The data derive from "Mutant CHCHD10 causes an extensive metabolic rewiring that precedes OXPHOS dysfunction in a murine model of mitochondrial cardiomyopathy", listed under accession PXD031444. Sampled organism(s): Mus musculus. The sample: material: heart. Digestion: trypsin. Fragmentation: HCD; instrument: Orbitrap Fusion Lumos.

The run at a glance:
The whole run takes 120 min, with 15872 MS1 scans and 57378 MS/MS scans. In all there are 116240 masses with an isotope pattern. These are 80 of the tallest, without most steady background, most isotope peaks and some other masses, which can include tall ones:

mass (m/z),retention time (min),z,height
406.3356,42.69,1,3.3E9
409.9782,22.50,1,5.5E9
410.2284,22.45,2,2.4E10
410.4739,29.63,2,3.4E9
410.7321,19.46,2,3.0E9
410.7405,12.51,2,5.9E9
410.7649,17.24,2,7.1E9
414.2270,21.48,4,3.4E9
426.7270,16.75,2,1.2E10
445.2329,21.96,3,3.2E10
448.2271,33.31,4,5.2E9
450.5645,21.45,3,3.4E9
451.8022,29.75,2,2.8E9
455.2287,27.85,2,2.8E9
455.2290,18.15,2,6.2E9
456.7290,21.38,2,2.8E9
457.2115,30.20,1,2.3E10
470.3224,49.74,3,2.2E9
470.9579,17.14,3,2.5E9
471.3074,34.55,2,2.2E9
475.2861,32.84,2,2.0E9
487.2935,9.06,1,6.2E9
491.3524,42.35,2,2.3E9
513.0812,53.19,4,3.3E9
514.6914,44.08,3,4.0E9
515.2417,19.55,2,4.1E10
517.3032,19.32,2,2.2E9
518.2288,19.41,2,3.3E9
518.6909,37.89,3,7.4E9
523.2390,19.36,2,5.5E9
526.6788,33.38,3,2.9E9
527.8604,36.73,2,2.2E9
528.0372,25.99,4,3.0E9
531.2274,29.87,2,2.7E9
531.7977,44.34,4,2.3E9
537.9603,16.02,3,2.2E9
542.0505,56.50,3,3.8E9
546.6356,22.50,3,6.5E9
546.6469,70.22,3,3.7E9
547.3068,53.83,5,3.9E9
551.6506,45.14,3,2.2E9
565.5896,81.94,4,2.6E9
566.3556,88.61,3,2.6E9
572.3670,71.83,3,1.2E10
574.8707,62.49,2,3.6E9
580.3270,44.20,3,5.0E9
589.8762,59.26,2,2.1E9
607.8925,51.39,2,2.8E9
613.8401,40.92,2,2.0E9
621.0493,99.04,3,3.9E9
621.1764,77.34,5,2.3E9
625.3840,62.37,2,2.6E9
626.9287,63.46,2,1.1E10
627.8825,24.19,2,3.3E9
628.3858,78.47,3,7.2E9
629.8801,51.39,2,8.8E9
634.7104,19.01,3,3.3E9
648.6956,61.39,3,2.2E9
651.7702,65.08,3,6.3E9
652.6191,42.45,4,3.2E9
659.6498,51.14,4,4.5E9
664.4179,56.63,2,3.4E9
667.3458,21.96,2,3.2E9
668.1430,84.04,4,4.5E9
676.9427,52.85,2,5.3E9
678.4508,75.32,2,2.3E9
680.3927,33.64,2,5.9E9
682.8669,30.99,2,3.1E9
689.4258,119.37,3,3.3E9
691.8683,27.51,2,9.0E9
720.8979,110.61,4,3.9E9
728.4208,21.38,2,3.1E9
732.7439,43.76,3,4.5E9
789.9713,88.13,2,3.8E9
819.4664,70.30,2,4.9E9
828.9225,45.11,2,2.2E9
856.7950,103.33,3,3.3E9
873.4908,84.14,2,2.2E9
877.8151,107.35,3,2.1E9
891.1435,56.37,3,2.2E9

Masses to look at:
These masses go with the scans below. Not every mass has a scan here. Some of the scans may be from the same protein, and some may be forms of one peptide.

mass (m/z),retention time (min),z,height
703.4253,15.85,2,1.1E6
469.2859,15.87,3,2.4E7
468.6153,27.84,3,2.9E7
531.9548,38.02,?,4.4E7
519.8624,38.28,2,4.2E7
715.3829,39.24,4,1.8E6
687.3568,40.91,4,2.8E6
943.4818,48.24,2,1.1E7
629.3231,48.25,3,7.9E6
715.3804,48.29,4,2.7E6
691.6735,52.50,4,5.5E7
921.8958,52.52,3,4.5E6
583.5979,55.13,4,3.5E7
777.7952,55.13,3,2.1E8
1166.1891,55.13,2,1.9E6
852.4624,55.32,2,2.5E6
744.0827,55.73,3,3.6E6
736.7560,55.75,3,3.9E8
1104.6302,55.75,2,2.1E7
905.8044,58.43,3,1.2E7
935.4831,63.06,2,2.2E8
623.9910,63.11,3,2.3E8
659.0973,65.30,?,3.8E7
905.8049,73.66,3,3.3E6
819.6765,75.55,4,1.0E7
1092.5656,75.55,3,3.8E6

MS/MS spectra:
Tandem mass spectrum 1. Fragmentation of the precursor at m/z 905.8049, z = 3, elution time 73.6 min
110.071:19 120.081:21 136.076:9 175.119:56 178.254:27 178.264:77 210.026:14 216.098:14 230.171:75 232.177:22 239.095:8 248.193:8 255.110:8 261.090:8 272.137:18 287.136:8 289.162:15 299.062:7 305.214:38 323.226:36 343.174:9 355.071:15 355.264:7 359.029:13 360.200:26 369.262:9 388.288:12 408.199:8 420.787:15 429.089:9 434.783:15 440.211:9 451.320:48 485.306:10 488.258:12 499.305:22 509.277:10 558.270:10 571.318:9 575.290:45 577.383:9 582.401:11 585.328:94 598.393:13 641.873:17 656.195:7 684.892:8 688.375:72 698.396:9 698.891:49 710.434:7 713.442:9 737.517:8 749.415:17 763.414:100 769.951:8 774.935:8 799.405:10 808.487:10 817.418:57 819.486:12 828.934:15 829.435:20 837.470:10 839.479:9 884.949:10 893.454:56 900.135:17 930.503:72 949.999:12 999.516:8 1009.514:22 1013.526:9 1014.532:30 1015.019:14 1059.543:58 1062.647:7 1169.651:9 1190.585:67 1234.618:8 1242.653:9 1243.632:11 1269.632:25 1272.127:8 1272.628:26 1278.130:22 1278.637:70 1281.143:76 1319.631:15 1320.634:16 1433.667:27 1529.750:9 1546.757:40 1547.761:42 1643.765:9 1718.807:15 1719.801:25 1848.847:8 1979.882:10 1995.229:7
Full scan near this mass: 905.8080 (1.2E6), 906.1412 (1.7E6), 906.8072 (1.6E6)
Peptide candidates:
1. [TMTpro]-K[TMTpro]MEGDLNEMEIQ[Deamidated]LSQANR (secure, 99%)
Protein: Myosin-6 (Myh6, Q02566)
Fragment ions: 175.119 y1, 216.098 internal SQ, 261.090 internal ME, 272.137 y2-NH3, 287.136 internal SQA, 289.162 y2, 305.214 whole tag, 343.174 y3-NH3, 360.200 y3, 369.262 b1++, 434.783 b2++, 488.258 y4, 499.305 b3++, 558.270 y5-NH3, 575.290 y5, 585.328 b5++, 641.873 b6++, 688.375 y6, 698.891 b7++, 737.517 b1, 763.414 b8++, 799.405 y7-H2O, 817.418 y7, 828.934 b9++, 829.435 b9++ isotope, 884.949 b10-NH3++, 893.454 b10++, 900.135 prec-NH3+++, 930.503 y8, 949.999 b11++, 1059.543 y9, 1169.651 b5, 1190.585 y10, 1319.631 y11, 1320.634 y11 isotope, 1433.667 y12, 1546.757 y13, 1547.761 y13 isotope, 1643.765 y14-H2O, 1718.807 y15, 1719.801 y15 isotope

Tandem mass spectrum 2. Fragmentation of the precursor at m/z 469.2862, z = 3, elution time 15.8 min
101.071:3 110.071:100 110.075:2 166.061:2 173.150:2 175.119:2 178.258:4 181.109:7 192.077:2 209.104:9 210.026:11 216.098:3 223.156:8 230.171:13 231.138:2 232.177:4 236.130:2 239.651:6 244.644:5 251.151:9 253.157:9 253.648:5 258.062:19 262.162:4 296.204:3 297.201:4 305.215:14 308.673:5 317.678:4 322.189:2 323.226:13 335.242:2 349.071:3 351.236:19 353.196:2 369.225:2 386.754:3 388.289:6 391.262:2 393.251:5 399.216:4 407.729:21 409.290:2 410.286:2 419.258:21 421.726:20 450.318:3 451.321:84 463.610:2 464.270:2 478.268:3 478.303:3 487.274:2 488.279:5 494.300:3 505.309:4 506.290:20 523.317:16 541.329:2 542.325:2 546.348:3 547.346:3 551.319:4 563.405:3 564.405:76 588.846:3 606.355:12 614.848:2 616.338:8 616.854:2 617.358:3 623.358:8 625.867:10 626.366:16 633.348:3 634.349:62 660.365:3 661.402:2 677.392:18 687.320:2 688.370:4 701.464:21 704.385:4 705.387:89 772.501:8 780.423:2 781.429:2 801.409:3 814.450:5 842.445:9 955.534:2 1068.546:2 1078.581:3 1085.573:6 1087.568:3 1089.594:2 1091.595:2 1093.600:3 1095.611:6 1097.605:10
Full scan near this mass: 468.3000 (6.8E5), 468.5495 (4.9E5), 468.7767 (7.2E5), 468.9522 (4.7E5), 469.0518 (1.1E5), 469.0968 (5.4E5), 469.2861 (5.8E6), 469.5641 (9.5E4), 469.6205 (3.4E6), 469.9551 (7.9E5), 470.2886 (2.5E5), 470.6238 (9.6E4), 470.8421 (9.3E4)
Peptide candidates:
1. [TMTpro]-NSQAHLK[TMTpro] (secure, 99%)
Protein: Myosin-6 (Myh6, Q02566)
Fragment ions: 101.071 imm Q, 110.071 imm H, 181.109 internal AH-CO, 209.104 internal AH, 216.098 internal SQ, 223.156 internal HL-CO, 251.151 internal HL, 305.215 whole tag, 322.189 internal AHL, 351.236 y3++, 386.754 y4++, 391.262 a1, 419.258 b1, 421.726 b5++, 451.321 y1, 463.610 prec-NH3+++, 478.268 b6++, 488.279 b2-H2O, 494.300 y6++, 506.290 b2, 564.405 y2, 606.355 a3, 616.338 b3-H2O, 634.349 b3, 677.392 a4, 701.464 y3, 705.387 b4, 772.501 y4, 814.450 a5, 842.445 b5, 955.534 b6

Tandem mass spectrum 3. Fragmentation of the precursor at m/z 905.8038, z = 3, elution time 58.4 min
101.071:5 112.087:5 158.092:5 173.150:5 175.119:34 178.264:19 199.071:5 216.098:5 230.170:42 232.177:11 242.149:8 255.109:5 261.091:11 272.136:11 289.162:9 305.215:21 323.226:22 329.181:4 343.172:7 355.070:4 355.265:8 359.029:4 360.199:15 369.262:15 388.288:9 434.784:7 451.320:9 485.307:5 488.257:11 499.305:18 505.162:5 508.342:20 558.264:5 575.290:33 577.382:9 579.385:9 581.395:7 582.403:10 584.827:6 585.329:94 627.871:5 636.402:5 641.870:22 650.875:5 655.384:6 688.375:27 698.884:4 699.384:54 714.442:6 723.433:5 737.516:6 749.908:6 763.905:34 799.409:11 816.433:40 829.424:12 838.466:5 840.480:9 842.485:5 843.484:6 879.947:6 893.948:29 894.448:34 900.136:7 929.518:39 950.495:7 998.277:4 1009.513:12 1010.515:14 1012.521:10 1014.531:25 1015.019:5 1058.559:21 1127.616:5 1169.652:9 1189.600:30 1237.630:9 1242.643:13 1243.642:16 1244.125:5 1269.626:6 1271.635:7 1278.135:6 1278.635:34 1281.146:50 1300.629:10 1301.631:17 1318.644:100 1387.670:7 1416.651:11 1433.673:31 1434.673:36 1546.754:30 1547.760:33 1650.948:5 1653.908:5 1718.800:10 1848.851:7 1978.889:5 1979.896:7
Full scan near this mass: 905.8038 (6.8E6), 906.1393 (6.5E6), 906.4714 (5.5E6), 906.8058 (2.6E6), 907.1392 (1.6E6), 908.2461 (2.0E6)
Same precursor as scan 1, but 15 min earlier. A modification may sit on another residue here, which would move the fragments between the two sites. The peaks in common include that scan's y2, y3, y4, y5, y6, y12, y13 and y15.
Peptide candidates:
1. [TMTpro]-K[TMTpro]MEGDLN[Deamidated]EMEIQLSQANR (secure, 99%)
Protein: Myosin-6 (Myh6, Q02566)
Fragment ions: 101.071 imm Q, 112.087 imm R-NH3, 158.092 y1-NH3, 175.119 y1, 216.098 internal SQ, 242.149 internal IQ, 261.091 internal ME, 272.136 y2-NH3, 289.162 y2, 305.215 whole tag, 329.181 internal QLS, 343.172 y3-NH3, 360.199 y3, 369.262 b1++, 434.784 b2++, 488.257 y4, 499.305 b3++, 505.162 internal N[Deamidated]EME, 558.264 y5-NH3, 575.290 y5, 585.329 b5++, 641.870 b6++, 688.375 y6, 699.384 b7++, 737.516 b1, 763.905 b8++, 799.409 y7-NH3, 816.433 y7, 829.424 b9++, 893.948 b10++, 894.448 b10++ isotope, 900.136 prec-NH3+++, 929.518 y8, 950.495 b11++, 1058.559 y9, 1169.652 b5, 1189.600 y10, 1300.629 y11-H2O, 1318.644 y11, 1416.651 y12-NH3, 1433.673 y12, 1434.673 y12 isotope, 1546.754 y13, 1547.760 y13 isotope, 1718.800 y15, 1978.889 y17, 1979.896 y17 isotope

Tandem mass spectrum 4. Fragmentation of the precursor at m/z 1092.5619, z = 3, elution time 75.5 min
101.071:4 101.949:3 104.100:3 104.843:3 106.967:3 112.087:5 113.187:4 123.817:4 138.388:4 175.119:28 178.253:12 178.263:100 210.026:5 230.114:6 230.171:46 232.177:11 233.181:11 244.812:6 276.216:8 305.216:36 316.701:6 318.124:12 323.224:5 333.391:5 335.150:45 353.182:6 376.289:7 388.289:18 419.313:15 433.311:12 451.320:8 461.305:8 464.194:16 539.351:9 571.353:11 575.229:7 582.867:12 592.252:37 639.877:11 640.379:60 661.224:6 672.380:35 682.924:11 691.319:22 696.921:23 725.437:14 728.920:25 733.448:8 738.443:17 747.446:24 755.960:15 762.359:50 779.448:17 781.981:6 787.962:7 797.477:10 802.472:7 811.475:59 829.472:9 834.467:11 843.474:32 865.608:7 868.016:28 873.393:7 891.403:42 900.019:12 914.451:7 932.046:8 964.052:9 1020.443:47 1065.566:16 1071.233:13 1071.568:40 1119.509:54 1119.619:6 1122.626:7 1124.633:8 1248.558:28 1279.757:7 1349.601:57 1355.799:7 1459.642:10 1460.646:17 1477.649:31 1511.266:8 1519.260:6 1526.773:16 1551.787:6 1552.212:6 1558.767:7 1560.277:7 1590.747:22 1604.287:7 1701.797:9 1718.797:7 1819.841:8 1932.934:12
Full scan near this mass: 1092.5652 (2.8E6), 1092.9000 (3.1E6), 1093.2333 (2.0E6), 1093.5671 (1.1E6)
Peptide candidates:
1. [TMTpro]-KK[TMTpro]M[Oxidation]ESDLTQLQTEVEEAVQEC[Carbamidomethyl]R (secure, 98%)
Protein: Myosin-6 (Myh6, Q02566)
Fragment ions: 101.071 imm Q, 112.087 imm R-NH3, 175.119 y1, 230.114 internal TQ, 305.216 whole tag, 318.124 y2-NH3, 335.150 y2, 433.311 b1, 464.194 y3, 571.353 b4++, 575.229 y4-NH3, 592.252 y4, 672.380 b6++, 691.319 y5, 728.920 b7++, 762.359 y6, 779.448 b8++, 834.467 b9-H2O++, 843.474 b9++, 865.608 b2, 873.393 y7-H2O, 891.403 y7, 900.019 b10++, 964.052 b11++, 1020.443 y8, 1071.233 prec-CH4SO+++, 1071.568 prec-CH4SO+++ isotope, 1119.509 y9, 1119.619 b14-H2O++, 1248.558 y10, 1279.757 b6-CH4SO, 1349.601 y11, 1459.642 y12-H2O, 1460.646 y12-NH3, 1477.649 y12, 1590.747 y13, 1701.797 y14-NH3, 1718.797 y14, 1819.841 y15, 1932.934 y16

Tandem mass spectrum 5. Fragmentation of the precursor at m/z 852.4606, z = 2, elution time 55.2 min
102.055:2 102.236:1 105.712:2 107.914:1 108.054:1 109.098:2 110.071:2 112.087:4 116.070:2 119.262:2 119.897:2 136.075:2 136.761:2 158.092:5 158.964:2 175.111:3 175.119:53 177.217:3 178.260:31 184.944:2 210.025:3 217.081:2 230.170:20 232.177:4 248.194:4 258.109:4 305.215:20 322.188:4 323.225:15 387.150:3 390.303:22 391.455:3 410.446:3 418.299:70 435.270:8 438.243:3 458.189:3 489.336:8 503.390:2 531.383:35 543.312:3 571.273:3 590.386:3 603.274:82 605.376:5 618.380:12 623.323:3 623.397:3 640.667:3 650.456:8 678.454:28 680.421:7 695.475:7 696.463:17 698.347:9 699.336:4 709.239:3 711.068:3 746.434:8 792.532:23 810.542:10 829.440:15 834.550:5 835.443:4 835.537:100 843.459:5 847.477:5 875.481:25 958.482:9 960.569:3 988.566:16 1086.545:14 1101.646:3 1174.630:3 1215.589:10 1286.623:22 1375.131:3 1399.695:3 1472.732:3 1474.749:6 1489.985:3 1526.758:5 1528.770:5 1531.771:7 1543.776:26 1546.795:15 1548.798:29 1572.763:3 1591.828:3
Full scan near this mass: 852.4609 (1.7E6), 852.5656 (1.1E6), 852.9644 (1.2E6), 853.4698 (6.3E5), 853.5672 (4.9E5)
Peptide candidates:
1. [TMTpro]-LAEQELIET[Dehydrated]SER (outside chance, 30%)
2. [TMTpro]-LAEQELIE[Dehydrated]TSER (outside chance, 20%)
3. [TMTpro]-LAEQELIETSE[Dehydrated]R (outside chance, 20%)
4. [TMTpro]-LAEQELIETS[Dehydrated]ER (outside chance, 20%)
The peaks do not settle the modification site.
Protein: Myosin-6 (Myh6, Q02566) (or a close relative)
Fragment ions (best match): 102.055 imm E, 112.087 imm R-NH3, 158.092 y1-NH3, 175.119 y1, 217.081 internal SE, 258.109 internal EQ, 305.215 whole tag, 387.150 internal EQE, 390.303 a1, 418.299 b1, 458.189 internal AEQE, 489.336 b2, 590.386 a3, 603.274 y5, 618.380 b3, 698.347 y6-H2O, 699.336 y6-NH3, 746.434 b4, 829.440 y7, 843.459 prec-H2O++, 875.481 b5, 958.482 y8, 960.569 a6, 988.566 b6, 1086.545 y9, 1101.646 b7, 1215.589 y10, 1286.623 y11

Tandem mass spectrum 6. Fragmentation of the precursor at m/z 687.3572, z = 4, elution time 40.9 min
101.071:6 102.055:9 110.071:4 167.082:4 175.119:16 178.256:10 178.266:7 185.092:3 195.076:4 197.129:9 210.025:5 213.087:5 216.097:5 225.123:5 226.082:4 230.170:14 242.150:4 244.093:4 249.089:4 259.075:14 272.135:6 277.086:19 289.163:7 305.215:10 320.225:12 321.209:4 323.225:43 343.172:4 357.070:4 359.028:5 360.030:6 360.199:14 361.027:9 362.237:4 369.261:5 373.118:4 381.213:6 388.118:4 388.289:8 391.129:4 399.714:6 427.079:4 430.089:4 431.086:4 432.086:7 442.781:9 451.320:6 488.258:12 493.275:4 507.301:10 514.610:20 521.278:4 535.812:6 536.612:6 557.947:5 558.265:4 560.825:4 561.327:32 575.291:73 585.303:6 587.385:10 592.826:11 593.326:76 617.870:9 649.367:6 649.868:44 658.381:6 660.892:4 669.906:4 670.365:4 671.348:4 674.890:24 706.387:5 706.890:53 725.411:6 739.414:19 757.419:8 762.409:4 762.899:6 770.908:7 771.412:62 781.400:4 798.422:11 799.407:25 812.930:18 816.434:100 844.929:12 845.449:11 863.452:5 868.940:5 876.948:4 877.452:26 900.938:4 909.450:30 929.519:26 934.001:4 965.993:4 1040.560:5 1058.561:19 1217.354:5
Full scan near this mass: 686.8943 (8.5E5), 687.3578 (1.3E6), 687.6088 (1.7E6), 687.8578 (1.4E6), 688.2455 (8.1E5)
Against scan 1, the neutral mass is about 31.01 Da heavier. Recurring here: that scan's b1++, y1, y2, y3, y4 and y5.
Peptide candidates:
1. [TMTpro]-K[TMTpro]M[Oxidation]EGDLNEM[Oxidation]EIQLSQANR (secure, 99%)
Protein: Myosin-6 (Myh6, Q02566)
Fragment ions: 101.071 imm Q, 102.055 imm E, 175.119 y1, 216.097 internal SQ, 226.082 internal NE-H2O, 242.150 internal IQ, 244.093 internal NE, 249.089 internal M[Oxidation]E-CO, 259.075 internal M[Oxidation]E-H2O, 272.135 y2-NH3, 277.086 internal M[Oxidation]E, 289.163 y2, 305.215 whole tag, 343.172 y3-NH3, 360.199 y3, 369.261 b1++, 373.118 internal NEM[Oxidation]-H2O, 391.129 internal NEM[Oxidation], 399.714 y7-H2O++, 442.781 b2++, 488.258 y4, 507.301 b3++, 535.812 b4++, 558.265 y5-NH3, 575.291 y5, 593.326 b5++, 649.868 b6++, 670.365 y6-H2O, 671.348 y6-NH3, 706.890 b7++, 762.409 b8-H2O++, 762.899 b8-NH3++, 771.412 b8++, 798.422 y7-H2O, 799.407 y7-NH3, 816.434 y7, 844.929 b9++, 900.938 b10-NH3++, 909.450 b10++, 929.519 y8, 965.993 b11++, 1040.560 y9-H2O, 1058.561 y9

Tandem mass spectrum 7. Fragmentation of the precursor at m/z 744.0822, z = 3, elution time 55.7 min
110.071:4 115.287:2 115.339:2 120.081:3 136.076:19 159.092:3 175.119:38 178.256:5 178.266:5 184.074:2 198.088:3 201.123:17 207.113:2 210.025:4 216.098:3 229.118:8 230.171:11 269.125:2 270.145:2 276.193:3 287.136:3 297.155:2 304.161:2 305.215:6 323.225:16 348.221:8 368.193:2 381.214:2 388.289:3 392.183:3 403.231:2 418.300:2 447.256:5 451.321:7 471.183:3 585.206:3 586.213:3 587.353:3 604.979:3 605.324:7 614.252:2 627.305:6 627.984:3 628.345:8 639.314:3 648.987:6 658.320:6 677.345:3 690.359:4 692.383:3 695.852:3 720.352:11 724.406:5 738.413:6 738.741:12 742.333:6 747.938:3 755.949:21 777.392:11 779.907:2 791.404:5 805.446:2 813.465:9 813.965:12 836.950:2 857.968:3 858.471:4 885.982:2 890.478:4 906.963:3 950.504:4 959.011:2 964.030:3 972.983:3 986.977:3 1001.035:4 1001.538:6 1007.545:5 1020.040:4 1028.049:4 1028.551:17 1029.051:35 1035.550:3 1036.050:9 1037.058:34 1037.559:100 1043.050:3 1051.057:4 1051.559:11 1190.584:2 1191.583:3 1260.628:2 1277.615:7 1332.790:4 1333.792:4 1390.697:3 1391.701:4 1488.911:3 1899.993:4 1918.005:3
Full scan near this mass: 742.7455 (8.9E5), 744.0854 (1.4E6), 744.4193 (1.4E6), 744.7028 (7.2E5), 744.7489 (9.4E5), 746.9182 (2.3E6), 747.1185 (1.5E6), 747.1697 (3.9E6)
Peptide candidates:
1. [TMTpro]-ANDDLK[TMTpro]ENIAIVER and a sodium ion in place of a proton (+21.982 Da), position not fixed by the fragments (probable, 90%)
Protein: Myosin-6 (Myh6, Q02566) (or a close relative)
Fragment ions: 175.119 y1, 287.136 y2-NH3, 304.161 y2, 305.215 whole tag, 403.231 y3, 587.353 y5, 605.324 b3, 720.352 b4, 738.413 prec-NH3+++, 738.741 prec-NH3+++ isotope, 755.949 y10++, 813.465 y11++, 813.965 y11++ isotope, 857.968 b10++, 858.471 b10++ isotope, 1020.040 b13-NH3++

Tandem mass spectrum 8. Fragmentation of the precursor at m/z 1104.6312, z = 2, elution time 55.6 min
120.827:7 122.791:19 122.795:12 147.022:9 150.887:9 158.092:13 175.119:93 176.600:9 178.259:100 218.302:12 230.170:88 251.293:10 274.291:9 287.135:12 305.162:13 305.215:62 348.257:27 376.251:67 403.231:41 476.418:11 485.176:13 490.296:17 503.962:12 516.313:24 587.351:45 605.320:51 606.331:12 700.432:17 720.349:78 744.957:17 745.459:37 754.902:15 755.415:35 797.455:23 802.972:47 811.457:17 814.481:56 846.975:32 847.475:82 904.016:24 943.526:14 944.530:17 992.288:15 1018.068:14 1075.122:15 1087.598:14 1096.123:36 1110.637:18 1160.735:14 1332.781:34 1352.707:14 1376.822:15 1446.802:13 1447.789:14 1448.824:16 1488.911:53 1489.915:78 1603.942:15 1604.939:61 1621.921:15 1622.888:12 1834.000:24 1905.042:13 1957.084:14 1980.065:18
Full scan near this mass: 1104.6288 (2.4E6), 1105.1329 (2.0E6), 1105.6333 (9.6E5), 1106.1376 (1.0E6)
Compared with scan 7, this peptide measures about 21.98 Da lighter. Recurring here: scan 7's b3, b4, y1, y3 and y5. Moved by the same mass, divided by the ion's charge: that scan's b10++ to 846.975, y10++ to 744.957.
Peptide candidates:
1. [TMTpro]-ANDDLK[TMTpro]ENIAIVER (secure, 99%)
Protein: Myosin-6 (Myh6, Q02566) (or a close relative)
Fragment ions: 158.092 y1-NH3, 175.119 y1, 287.135 y2-NH3, 305.215 whole tag, 348.257 a1, 376.251 b1, 403.231 y3, 490.296 b2, 516.313 y4, 587.351 y5, 605.320 b3, 700.432 y6, 720.349 b4, 744.957 y10++, 797.455 y7-NH3, 811.457 b9++, 814.481 y7, 846.975 b10++, 943.526 y8, 944.530 b12-NH3++, 1096.123 prec-NH3++, 1488.911 y10, 1489.915 y10 isotope, 1603.942 y11, 1621.921 b9

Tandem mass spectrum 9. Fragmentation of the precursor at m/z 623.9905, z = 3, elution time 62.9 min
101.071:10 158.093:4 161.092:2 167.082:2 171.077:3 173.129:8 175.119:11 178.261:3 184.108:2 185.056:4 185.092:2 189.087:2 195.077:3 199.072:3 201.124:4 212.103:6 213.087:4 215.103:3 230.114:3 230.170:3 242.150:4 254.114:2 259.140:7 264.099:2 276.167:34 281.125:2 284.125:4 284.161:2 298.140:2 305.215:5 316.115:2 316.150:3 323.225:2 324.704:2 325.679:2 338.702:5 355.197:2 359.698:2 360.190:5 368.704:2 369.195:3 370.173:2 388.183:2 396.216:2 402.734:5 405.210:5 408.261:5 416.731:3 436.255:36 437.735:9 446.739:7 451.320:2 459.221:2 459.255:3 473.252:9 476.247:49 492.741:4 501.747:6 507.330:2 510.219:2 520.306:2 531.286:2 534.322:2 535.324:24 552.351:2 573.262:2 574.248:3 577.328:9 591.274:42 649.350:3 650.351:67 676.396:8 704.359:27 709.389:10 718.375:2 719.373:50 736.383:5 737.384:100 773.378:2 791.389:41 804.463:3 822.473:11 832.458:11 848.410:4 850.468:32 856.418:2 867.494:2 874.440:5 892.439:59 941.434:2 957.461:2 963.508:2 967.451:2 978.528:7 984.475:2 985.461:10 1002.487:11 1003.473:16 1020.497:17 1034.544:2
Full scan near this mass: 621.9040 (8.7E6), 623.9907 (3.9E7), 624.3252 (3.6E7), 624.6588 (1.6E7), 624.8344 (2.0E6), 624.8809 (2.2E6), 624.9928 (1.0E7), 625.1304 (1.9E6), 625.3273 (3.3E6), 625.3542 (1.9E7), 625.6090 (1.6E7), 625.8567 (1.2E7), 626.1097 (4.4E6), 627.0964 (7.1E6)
Peptide candidates:
1. [TMTpro]-MVDSLQTSLDAETR (secure, 99%)
Protein: Myosin-6 (Myh6, Q02566) (or a close relative)
Fragment ions: 101.071 imm Q, 158.093 y1-NH3, 161.092 internal TS-CO, 171.077 internal TS-H2O, 173.129 internal SL-CO, 175.119 y1, 189.087 internal TS, 201.124 internal SL, 215.103 internal VD, 230.114 y4-NH3++, 242.150 internal LQ, 259.140 y2-NH3, 276.167 y2, 298.140 internal DSL-H2O, 305.215 whole tag, 316.115 internal DAE, 316.150 internal DSL, 388.183 y3-NH3, 405.210 y3, 408.261 a1, 436.255 b1, 459.221 y4-NH3, 476.247 y4, 501.747 y9-H2O++, 507.330 a2, 535.324 b2, 573.262 y5-H2O, 574.248 y5-NH3, 591.274 y5, 650.351 b3, 704.359 y6, 709.389 a4, 719.373 b4-H2O, 737.384 b4, 773.378 y7-H2O, 791.389 y7, 822.473 a5, 832.458 b5-H2O, 850.468 b5, 892.439 y8, 978.528 b6, 1002.487 y9-H2O, 1003.473 y9-NH3, 1020.497 y9

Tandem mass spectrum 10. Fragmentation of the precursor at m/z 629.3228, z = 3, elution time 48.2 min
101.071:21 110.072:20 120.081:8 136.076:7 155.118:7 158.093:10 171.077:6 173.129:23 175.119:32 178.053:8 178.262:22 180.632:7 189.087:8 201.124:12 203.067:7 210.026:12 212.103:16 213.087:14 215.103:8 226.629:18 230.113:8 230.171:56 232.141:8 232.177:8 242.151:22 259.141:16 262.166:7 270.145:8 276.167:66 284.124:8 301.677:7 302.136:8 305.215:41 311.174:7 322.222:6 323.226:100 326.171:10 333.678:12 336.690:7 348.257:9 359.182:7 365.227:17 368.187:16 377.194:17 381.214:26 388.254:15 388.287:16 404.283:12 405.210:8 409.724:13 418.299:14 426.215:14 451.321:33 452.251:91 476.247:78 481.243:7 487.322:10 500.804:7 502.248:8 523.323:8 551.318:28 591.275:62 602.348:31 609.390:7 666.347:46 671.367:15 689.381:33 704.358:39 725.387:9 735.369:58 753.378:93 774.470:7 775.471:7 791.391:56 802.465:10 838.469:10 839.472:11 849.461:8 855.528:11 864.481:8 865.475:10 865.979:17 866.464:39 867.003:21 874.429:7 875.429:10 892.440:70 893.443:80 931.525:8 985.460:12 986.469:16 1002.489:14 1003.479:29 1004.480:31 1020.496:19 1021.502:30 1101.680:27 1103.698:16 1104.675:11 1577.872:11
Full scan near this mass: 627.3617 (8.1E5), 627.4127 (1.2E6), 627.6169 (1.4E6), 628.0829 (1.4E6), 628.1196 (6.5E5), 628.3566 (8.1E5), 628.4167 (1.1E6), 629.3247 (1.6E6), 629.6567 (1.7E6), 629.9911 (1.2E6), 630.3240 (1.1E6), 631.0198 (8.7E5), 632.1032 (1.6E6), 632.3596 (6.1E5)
Compared with scan 9, this peptide measures about 16.00 Da heavier. Recurring here: that scan's y2, y3, y4, y5, y6, y7, y8 and y9. Shifted by that mass: that scan's b1 to 452.251, b2 to 551.318, b3 to 666.347, b4 to 753.378, b5 to 866.464.
Peptide candidates:
1. [TMTpro]-M[Oxidation]VDSLQTSLDAETR (secure, 99%)
Protein: Myosin-6 (Myh6, Q02566) (or a close relative)
Fragment ions: 101.071 imm Q, 158.093 y1-NH3, 171.077 internal TS-H2O, 173.129 internal SL-CO, 175.119 y1, 189.087 internal TS, 201.124 internal SL, 203.067 internal DS, 215.103 internal VD, 230.113 y4-NH3++, 242.151 internal LQ, 259.141 y2-NH3, 276.167 y2, 284.124 internal VDS-H2O, 302.136 internal VDS, 305.215 whole tag, 405.210 y3, 452.251 b1, 476.247 y4, 487.322 b2-CH4SO, 523.323 a2, 551.318 b2, 591.275 y5, 602.348 b3-CH4SO, 666.347 b3, 689.381 b4-CH4SO, 704.358 y6, 725.387 a4, 735.369 b4-H2O, 753.378 b4, 791.391 y7, 802.465 b5-CH4SO, 838.469 a5, 839.472 a5 isotope, 866.464 b5, 874.429 y8-H2O, 892.440 y8, 1002.489 y9-H2O, 1003.479 y9-NH3, 1004.480 y9-NH3 isotope, 1020.496 y9

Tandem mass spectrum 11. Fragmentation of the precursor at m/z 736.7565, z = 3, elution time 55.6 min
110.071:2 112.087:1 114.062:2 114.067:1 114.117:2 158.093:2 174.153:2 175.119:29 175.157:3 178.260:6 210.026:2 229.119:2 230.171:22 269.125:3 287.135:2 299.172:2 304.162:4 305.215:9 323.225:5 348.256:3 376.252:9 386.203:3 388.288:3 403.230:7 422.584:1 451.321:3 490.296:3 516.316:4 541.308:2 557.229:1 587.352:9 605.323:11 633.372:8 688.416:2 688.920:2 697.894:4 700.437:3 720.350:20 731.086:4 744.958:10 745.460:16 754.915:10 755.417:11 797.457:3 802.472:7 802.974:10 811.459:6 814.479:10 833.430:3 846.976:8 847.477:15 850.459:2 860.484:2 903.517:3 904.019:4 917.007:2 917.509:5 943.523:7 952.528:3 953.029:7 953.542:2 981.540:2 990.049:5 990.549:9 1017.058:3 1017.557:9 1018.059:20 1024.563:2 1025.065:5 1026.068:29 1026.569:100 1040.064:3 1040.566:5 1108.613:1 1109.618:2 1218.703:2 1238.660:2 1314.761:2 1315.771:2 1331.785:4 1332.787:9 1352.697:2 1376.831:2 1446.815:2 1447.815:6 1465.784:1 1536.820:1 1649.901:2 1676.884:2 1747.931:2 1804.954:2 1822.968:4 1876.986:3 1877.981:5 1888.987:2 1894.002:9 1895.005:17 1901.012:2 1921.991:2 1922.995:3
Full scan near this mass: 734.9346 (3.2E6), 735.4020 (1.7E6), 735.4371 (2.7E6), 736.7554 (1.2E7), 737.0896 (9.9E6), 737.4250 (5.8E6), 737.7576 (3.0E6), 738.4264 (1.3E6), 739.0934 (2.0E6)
Same neutral mass as scan 8, in a different charge state and at about the same time. Shared peaks include scan 8's y1, y3, y4, y5, y6, y7, y8 and y10++.
Peptide candidates:
1. [TMTpro]-ANDDLK[TMTpro]ENIAIVER (secure, 99%)
Protein: Myosin-6 (Myh6, Q02566) (or a close relative)
Fragment ions: 112.087 imm R-NH3, 158.093 y1-NH3, 175.119 y1, 287.135 y2-NH3, 299.172 internal NIA, 304.162 y2, 305.215 whole tag, 348.256 a1, 376.252 b1, 386.203 y3-NH3, 403.230 y3, 490.296 b2, 516.316 y4, 587.352 y5, 605.323 b3, 633.372 b6++, 688.416 y9++, 688.920 y9++ isotope, 697.894 b7++, 700.437 y6, 720.350 b4, 731.086 prec-NH3+++, 744.958 y10++, 745.460 y10++ isotope, 754.915 b8++, 755.417 b8++ isotope, 797.457 y7-NH3, 802.472 y11++, 802.974 y11++ isotope, 811.459 b9++, 814.479 y7, 833.430 b5, 846.976 b10++, 847.477 b10++ isotope, 903.517 b11++, 904.019 b11++ isotope, 917.007 y13++, 917.509 y13++ isotope, 943.523 y8

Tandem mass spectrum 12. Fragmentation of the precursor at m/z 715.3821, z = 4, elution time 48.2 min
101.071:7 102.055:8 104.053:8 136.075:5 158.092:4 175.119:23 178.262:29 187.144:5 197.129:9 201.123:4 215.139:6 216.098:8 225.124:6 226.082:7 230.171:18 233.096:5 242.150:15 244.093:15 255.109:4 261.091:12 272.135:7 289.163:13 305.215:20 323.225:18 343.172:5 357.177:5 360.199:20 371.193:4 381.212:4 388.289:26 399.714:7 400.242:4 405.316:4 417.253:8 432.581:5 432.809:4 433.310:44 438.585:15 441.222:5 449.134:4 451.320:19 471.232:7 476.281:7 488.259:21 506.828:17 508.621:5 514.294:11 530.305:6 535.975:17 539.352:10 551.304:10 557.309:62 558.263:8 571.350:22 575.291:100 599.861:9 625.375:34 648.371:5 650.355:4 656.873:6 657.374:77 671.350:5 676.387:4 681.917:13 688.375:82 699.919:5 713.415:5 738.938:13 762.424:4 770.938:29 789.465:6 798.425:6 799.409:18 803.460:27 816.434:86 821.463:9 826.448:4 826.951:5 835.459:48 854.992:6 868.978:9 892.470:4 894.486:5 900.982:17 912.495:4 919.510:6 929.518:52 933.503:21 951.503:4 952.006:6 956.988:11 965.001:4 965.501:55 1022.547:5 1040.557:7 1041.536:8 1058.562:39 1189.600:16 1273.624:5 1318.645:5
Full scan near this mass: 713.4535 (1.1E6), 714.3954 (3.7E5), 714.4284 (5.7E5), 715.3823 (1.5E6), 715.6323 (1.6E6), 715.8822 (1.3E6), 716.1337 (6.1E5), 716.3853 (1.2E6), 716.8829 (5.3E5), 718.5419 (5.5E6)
Compared with scan 6, the neutral mass is about 112.10 Da heavier. Recurring here: scan 6's y1, y2, y3, y4, y5, y7, y8 and y9. Shifted by that mass, divided by the ion's charge: that scan's b9++ to 900.982 (b10++ here), b10++ to 965.501 (b11++ here).
Peptide candidates:
1. [TMTpro]-KK[TMTpro]M[Oxidation]EGDLNEMEIQLSQANR (probable, 95%)
Protein: Myosin-6 (Myh6, Q02566)
Fragment ions: 101.071 imm Q, 102.055 imm E, 104.053 imm M, 158.092 y1-NH3, 175.119 y1, 201.123 internal LS, 216.098 internal SQ, 226.082 internal NE-H2O, 233.096 internal EM-CO, 242.150 internal IQ, 244.093 internal NE, 261.091 internal EM, 272.135 y2-NH3, 289.163 y2, 305.215 whole tag, 343.172 y3-NH3, 357.177 internal LNE, 360.199 y3, 371.193 internal EIQ, 399.714 y7-H2O++, 400.242 b5+++, 405.316 a1, 433.310 b1, 438.585 b6+++, 449.134 internal M[Oxidation]EGD, 471.232 y4-NH3, 476.281 b7+++, 488.259 y4, 506.828 b3++, 514.294 b8+++, 557.309 b9+++, 558.263 y5-NH3, 571.350 b4++, 575.291 y5, 599.861 b5++, 648.371 b6-H2O++, 657.374 b6++, 671.350 y6-NH3, 688.375 y6, 762.424 b8-NH3++, 770.938 b8++, 798.425 y7-H2O, 799.409 y7-NH3, 816.434 y7, 826.448 b9-H2O++, 826.951 b9-NH3++, 835.459 b9++, 892.470 b10-NH3++, 900.982 b10++, 912.495 y8-NH3, 929.518 y8, 956.988 b11-NH3++, 965.501 b11++, 1040.557 y9-H2O, 1041.536 y9-NH3, 1058.562 y9, 1189.600 y10, 1318.645 y11

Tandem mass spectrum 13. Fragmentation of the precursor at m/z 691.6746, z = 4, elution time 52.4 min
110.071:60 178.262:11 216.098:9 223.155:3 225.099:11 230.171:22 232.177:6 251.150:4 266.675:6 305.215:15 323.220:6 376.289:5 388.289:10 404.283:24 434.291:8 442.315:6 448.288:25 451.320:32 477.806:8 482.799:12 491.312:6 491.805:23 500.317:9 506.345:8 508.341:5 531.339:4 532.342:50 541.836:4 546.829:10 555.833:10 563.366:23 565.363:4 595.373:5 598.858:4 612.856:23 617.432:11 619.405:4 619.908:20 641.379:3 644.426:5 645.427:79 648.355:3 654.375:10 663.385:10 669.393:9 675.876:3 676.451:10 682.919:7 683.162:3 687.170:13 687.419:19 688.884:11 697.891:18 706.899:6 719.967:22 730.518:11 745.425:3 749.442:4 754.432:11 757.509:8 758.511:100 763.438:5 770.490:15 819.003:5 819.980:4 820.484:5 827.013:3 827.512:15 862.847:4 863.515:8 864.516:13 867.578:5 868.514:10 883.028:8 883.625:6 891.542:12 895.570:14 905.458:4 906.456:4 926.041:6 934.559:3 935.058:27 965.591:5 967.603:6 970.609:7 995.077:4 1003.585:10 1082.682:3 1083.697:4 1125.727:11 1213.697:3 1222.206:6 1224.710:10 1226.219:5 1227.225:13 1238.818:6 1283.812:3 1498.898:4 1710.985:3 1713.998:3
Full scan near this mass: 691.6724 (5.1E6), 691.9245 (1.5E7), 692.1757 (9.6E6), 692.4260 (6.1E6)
Peptide candidates:
1. [TMTpro]-VQLLHSQNTSLINQK[TMTpro]K[TMTpro] (secure, 99%)
Protein: Myosin-6 (Myh6, Q02566) (or a close relative)
Fragment ions: 110.071 imm H, 216.098 internal SQ, 223.155 internal LH-CO, 225.099 internal HS, 251.150 internal LH, 305.215 whole tag, 376.289 a1, 404.283 b1, 434.291 y1-NH3, 442.315 y2++, 448.288 b5++, 451.320 y1, 482.799 b6-H2O++, 491.805 b6++, 506.345 y3++, 532.342 b2, 546.829 b7-H2O++, 555.833 b7++, 563.366 y4++, 612.856 b8++, 617.432 a3, 619.908 y5++, 645.427 b3, 654.375 b9-H2O++, 663.385 b9++, 669.393 y12+++, 676.451 y6++, 687.170 prec-H2O++++, 687.419 prec-NH3++++, 697.891 b10-H2O++, 706.899 b10++, 719.967 y7++, 730.518 a4, 754.432 b11-H2O++, 758.511 b4, 763.438 b11++, 770.490 y8++, 819.003 y9-NH3++, 819.980 b12++, 820.484 b12++ isotope, 827.512 y9++, 867.578 a5, 883.028 y10-NH3++, 883.625 y2, 891.542 y10++, 895.570 b5, 935.058 y11++, 995.077 y12-NH3++, 1003.585 y12++, 1125.727 y4, 1224.710 b8, 1238.818 y5

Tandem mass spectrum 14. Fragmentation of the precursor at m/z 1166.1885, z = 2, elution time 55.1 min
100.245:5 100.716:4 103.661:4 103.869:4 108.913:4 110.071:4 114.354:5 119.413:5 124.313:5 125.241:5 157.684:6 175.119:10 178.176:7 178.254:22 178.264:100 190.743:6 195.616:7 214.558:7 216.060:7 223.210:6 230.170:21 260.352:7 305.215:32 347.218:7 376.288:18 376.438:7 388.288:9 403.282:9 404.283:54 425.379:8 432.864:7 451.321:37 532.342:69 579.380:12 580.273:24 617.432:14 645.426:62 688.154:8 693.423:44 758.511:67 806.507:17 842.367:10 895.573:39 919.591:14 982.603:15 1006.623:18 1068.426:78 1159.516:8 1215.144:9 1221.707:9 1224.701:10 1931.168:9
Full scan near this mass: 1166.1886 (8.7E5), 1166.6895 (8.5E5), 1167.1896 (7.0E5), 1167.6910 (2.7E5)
Compared with scan 13, this peptide measures about 432.31 Da lighter. Recurring here: that scan's b1, b2, b3, b4, b5, b8 and y1. Shifted by that mass: scan 13's y4 to 693.423 (y3 here), y5 to 806.507 (y4 here).
Peptide candidates:
1. [TMTpro]-VQLLHSQNTSLINQK[TMTpro] (secure, 99%)
Protein: Myosin-6 (Myh6, Q02566) (or a close relative)
Fragment ions: 110.071 imm H, 305.215 whole tag, 376.288 a1, 404.283 b1, 451.321 y1, 532.342 b2, 579.380 y2, 617.432 a3, 645.426 b3, 693.423 y3, 758.511 b4, 806.507 y4, 895.573 b5, 919.591 y5, 982.603 b6, 1006.623 y6, 1221.707 y8, 1224.701 b8

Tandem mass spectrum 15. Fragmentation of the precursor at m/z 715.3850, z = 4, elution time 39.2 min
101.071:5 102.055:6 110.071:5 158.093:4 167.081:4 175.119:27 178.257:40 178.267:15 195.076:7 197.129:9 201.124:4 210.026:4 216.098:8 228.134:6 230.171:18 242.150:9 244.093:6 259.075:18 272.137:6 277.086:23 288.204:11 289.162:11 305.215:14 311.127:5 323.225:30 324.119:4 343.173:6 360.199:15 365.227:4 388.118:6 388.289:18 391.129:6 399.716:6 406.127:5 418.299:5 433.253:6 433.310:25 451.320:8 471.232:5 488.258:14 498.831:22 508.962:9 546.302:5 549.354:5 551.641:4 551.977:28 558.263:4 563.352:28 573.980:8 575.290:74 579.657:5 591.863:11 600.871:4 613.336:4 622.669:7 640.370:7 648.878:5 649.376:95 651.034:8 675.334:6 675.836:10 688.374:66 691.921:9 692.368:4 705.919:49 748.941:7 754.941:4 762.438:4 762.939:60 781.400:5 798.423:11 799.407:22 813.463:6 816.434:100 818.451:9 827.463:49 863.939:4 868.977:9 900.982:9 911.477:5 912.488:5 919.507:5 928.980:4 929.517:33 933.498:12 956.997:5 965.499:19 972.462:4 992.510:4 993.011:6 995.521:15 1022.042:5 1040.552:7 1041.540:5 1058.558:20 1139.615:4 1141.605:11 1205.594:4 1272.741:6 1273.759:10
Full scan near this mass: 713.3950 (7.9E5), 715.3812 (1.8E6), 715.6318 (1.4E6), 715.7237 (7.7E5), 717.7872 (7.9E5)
Same precursor as scan 12, but 9 min earlier. A modification may sit on another residue here, which would move the fragments between the two sites. Shared peaks include that scan's y2, y3, y4, y5, y6, y7, y8 and y9.
Peptide candidates:
1. [TMTpro]-KK[TMTpro]MEGDLNEM[Oxidation]EIQLSQANR (probable, 90%)
2. K[TMTpro]K[TMTpro]MEGDLNEM[Oxidation]EIQLSQANR (outside chance, 10%)
The peaks do not settle the modification site.
Protein: Myosin-6 (Myh6, Q02566)
Fragment ions (best match): 101.071 imm Q, 102.055 imm E, 158.093 y1-NH3, 175.119 y1, 201.124 internal LS, 216.098 internal SQ, 228.134 internal LN, 242.150 internal IQ, 244.093 internal NE, 259.075 internal EM[Oxidation]-H2O, 272.137 y2-NH3, 277.086 internal EM[Oxidation], 289.162 y2, 305.215 whole tag, 343.173 y3-NH3, 360.199 y3, 388.118 internal EM[Oxidation]E-H2O, 391.129 internal NEM[Oxidation], 399.716 y7-H2O++, 406.127 internal EM[Oxidation]E, 433.253 b6+++, 433.310 b1, 471.232 y4-NH3, 488.258 y4, 498.831 b3++, 508.962 b8+++, 551.977 b9+++, 558.263 y5-NH3, 563.352 b4++, 575.290 y5, 591.863 b5++, 640.370 b6-H2O++, 649.376 b6++, 688.374 y6, 705.919 b7++, 762.939 b8++, 798.423 y7-H2O, 799.407 y7-NH3, 816.434 y7, 818.451 b9-H2O++, 827.463 b9++, 900.982 b10++, 912.488 y8-NH3, 929.517 y8, 965.499 b11++, 1022.042 b12++, 1040.552 y9-H2O, 1041.540 y9-NH3, 1058.558 y9, 1141.605 y10-CH4SO, 1205.594 y10

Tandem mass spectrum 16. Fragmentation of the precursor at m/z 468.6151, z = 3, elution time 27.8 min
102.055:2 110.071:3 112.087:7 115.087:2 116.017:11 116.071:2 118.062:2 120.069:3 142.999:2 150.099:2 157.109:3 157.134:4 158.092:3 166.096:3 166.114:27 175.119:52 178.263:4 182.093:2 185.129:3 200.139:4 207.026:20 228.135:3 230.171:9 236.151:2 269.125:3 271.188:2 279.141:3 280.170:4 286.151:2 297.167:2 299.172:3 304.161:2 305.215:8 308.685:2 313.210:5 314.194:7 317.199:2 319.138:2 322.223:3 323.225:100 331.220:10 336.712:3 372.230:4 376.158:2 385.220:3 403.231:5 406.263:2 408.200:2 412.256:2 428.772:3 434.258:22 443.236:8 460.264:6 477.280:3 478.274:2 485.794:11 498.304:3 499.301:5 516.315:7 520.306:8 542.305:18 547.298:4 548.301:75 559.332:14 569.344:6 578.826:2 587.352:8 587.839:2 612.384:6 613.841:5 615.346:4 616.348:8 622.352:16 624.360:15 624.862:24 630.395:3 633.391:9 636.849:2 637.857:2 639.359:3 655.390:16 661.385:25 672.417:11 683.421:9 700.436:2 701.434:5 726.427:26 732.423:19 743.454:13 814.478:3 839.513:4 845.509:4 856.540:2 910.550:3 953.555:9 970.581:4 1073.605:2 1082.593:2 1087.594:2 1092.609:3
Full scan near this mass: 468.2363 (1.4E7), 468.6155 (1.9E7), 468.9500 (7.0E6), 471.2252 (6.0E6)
Peptide candidates:
1. [TMTpro]-ENIAIVERR (secure, 99%)
Protein: Myosin-6 (Myh6, Q02566) (or a close relative)
Fragment ions: 102.055 imm E, 112.087 imm R-NH3, 157.109 y1-H2O, 157.134 internal IA-CO, 158.092 y1-NH3, 166.114 y2++, 175.119 y1, 185.129 internal IA, 200.139 internal NI-CO, 228.135 internal NI, 280.170 y4++, 286.151 internal ER, 299.172 internal NIA, 305.215 whole tag, 313.210 y2-H2O, 314.194 y2-NH3, 331.220 y2, 336.712 y5++, 372.230 y6++, 385.220 internal VER, 406.263 a1, 412.256 internal NIAI, 428.772 y7++, 434.258 b1, 443.236 y3-NH3, 460.264 y3, 477.280 y8-NH3++, 485.794 y8++, 498.304 internal IVER, 520.306 a2, 542.305 y4-NH3, 548.301 b2, 559.332 y4, 633.391 a3, 655.390 y5-NH3, 661.385 b3, 672.417 y5, 726.427 y6-NH3, 732.423 b4, 743.454 y6, 839.513 y7-NH3, 845.509 b5, 856.540 y7, 953.555 y8-NH3, 970.581 y8

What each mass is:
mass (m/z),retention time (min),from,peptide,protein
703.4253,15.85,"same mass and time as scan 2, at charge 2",[TMTpro]-NSQAHLK[TMTpro],Myh6
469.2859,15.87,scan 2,[TMTpro]-NSQAHLK[TMTpro],Myh6
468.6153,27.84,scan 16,[TMTpro]-ENIAIVERR,Myh6 (or a close relative)
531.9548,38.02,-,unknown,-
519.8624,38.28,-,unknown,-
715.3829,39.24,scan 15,[TMTpro]-KK[TMTpro]MEGDLNEM[Oxidation]EIQLSQANR (site uncertain),Myh6
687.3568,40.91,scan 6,[TMTpro]-K[TMTpro]M[Oxidation]EGDLNEM[Oxidation]EIQLSQANR,Myh6
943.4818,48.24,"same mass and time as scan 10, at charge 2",[TMTpro]-M[Oxidation]VDSLQTSLDAETR,Myh6 (or a close relative)
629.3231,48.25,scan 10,[TMTpro]-M[Oxidation]VDSLQTSLDAETR,Myh6 (or a close relative)
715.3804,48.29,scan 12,[TMTpro]-KK[TMTpro]M[Oxidation]EGDLNEMEIQLSQANR,Myh6
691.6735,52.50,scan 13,[TMTpro]-VQLLHSQNTSLINQK[TMTpro]K[TMTpro],Myh6 (or a close relative)
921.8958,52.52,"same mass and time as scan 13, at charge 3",[TMTpro]-VQLLHSQNTSLINQK[TMTpro]K[TMTpro],Myh6 (or a close relative)
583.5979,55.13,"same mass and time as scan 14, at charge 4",[TMTpro]-VQLLHSQNTSLINQK[TMTpro],Myh6 (or a close relative)
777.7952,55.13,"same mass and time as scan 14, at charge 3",[TMTpro]-VQLLHSQNTSLINQK[TMTpro],Myh6 (or a close relative)
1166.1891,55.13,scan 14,[TMTpro]-VQLLHSQNTSLINQK[TMTpro],Myh6 (or a close relative)
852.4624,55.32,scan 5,[TMTpro]-LAEQELIET[Dehydrated]SER (site uncertain),Myh6 (or a close relative)
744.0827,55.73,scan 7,"[TMTpro]-ANDDLK[TMTpro]ENIAIVER plus a sodium ion in place of a proton (+21.982 Da), site not determined",Myh6 (or a close relative)
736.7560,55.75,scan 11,[TMTpro]-ANDDLK[TMTpro]ENIAIVER,Myh6 (or a close relative)
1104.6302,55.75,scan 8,[TMTpro]-ANDDLK[TMTpro]ENIAIVER,Myh6 (or a close relative)
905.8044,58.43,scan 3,[TMTpro]-K[TMTpro]MEGDLN[Deamidated]EMEIQLSQANR,Myh6
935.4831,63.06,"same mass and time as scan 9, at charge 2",[TMTpro]-MVDSLQTSLDAETR,Myh6 (or a close relative)
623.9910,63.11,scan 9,[TMTpro]-MVDSLQTSLDAETR,Myh6 (or a close relative)
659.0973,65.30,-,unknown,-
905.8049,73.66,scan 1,[TMTpro]-K[TMTpro]MEGDLNEMEIQ[Deamidated]LSQANR,Myh6
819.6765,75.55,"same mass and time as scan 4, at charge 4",[TMTpro]-KK[TMTpro]M[Oxidation]ESDLTQLQTEVEEAVQEC[Carbamidomethyl]R,Myh6
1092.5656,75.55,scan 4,[TMTpro]-KK[TMTpro]M[Oxidation]ESDLTQLQTEVEEAVQEC[Carbamidomethyl]R,Myh6

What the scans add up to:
- Scans 1, 2, 3, 4, 5, 6, 7, 8, 9, 10, 11, 12, 13, 14, 15 and 16: 10 peptides of Myosin-6 (Myh6, Q02566). These scans cover residues 1595-1608, 1618-1636, 1647-1653, 1665-1679 and 1703-1751 of its 1938 residues. 6 of the peptides could also come from a close relative.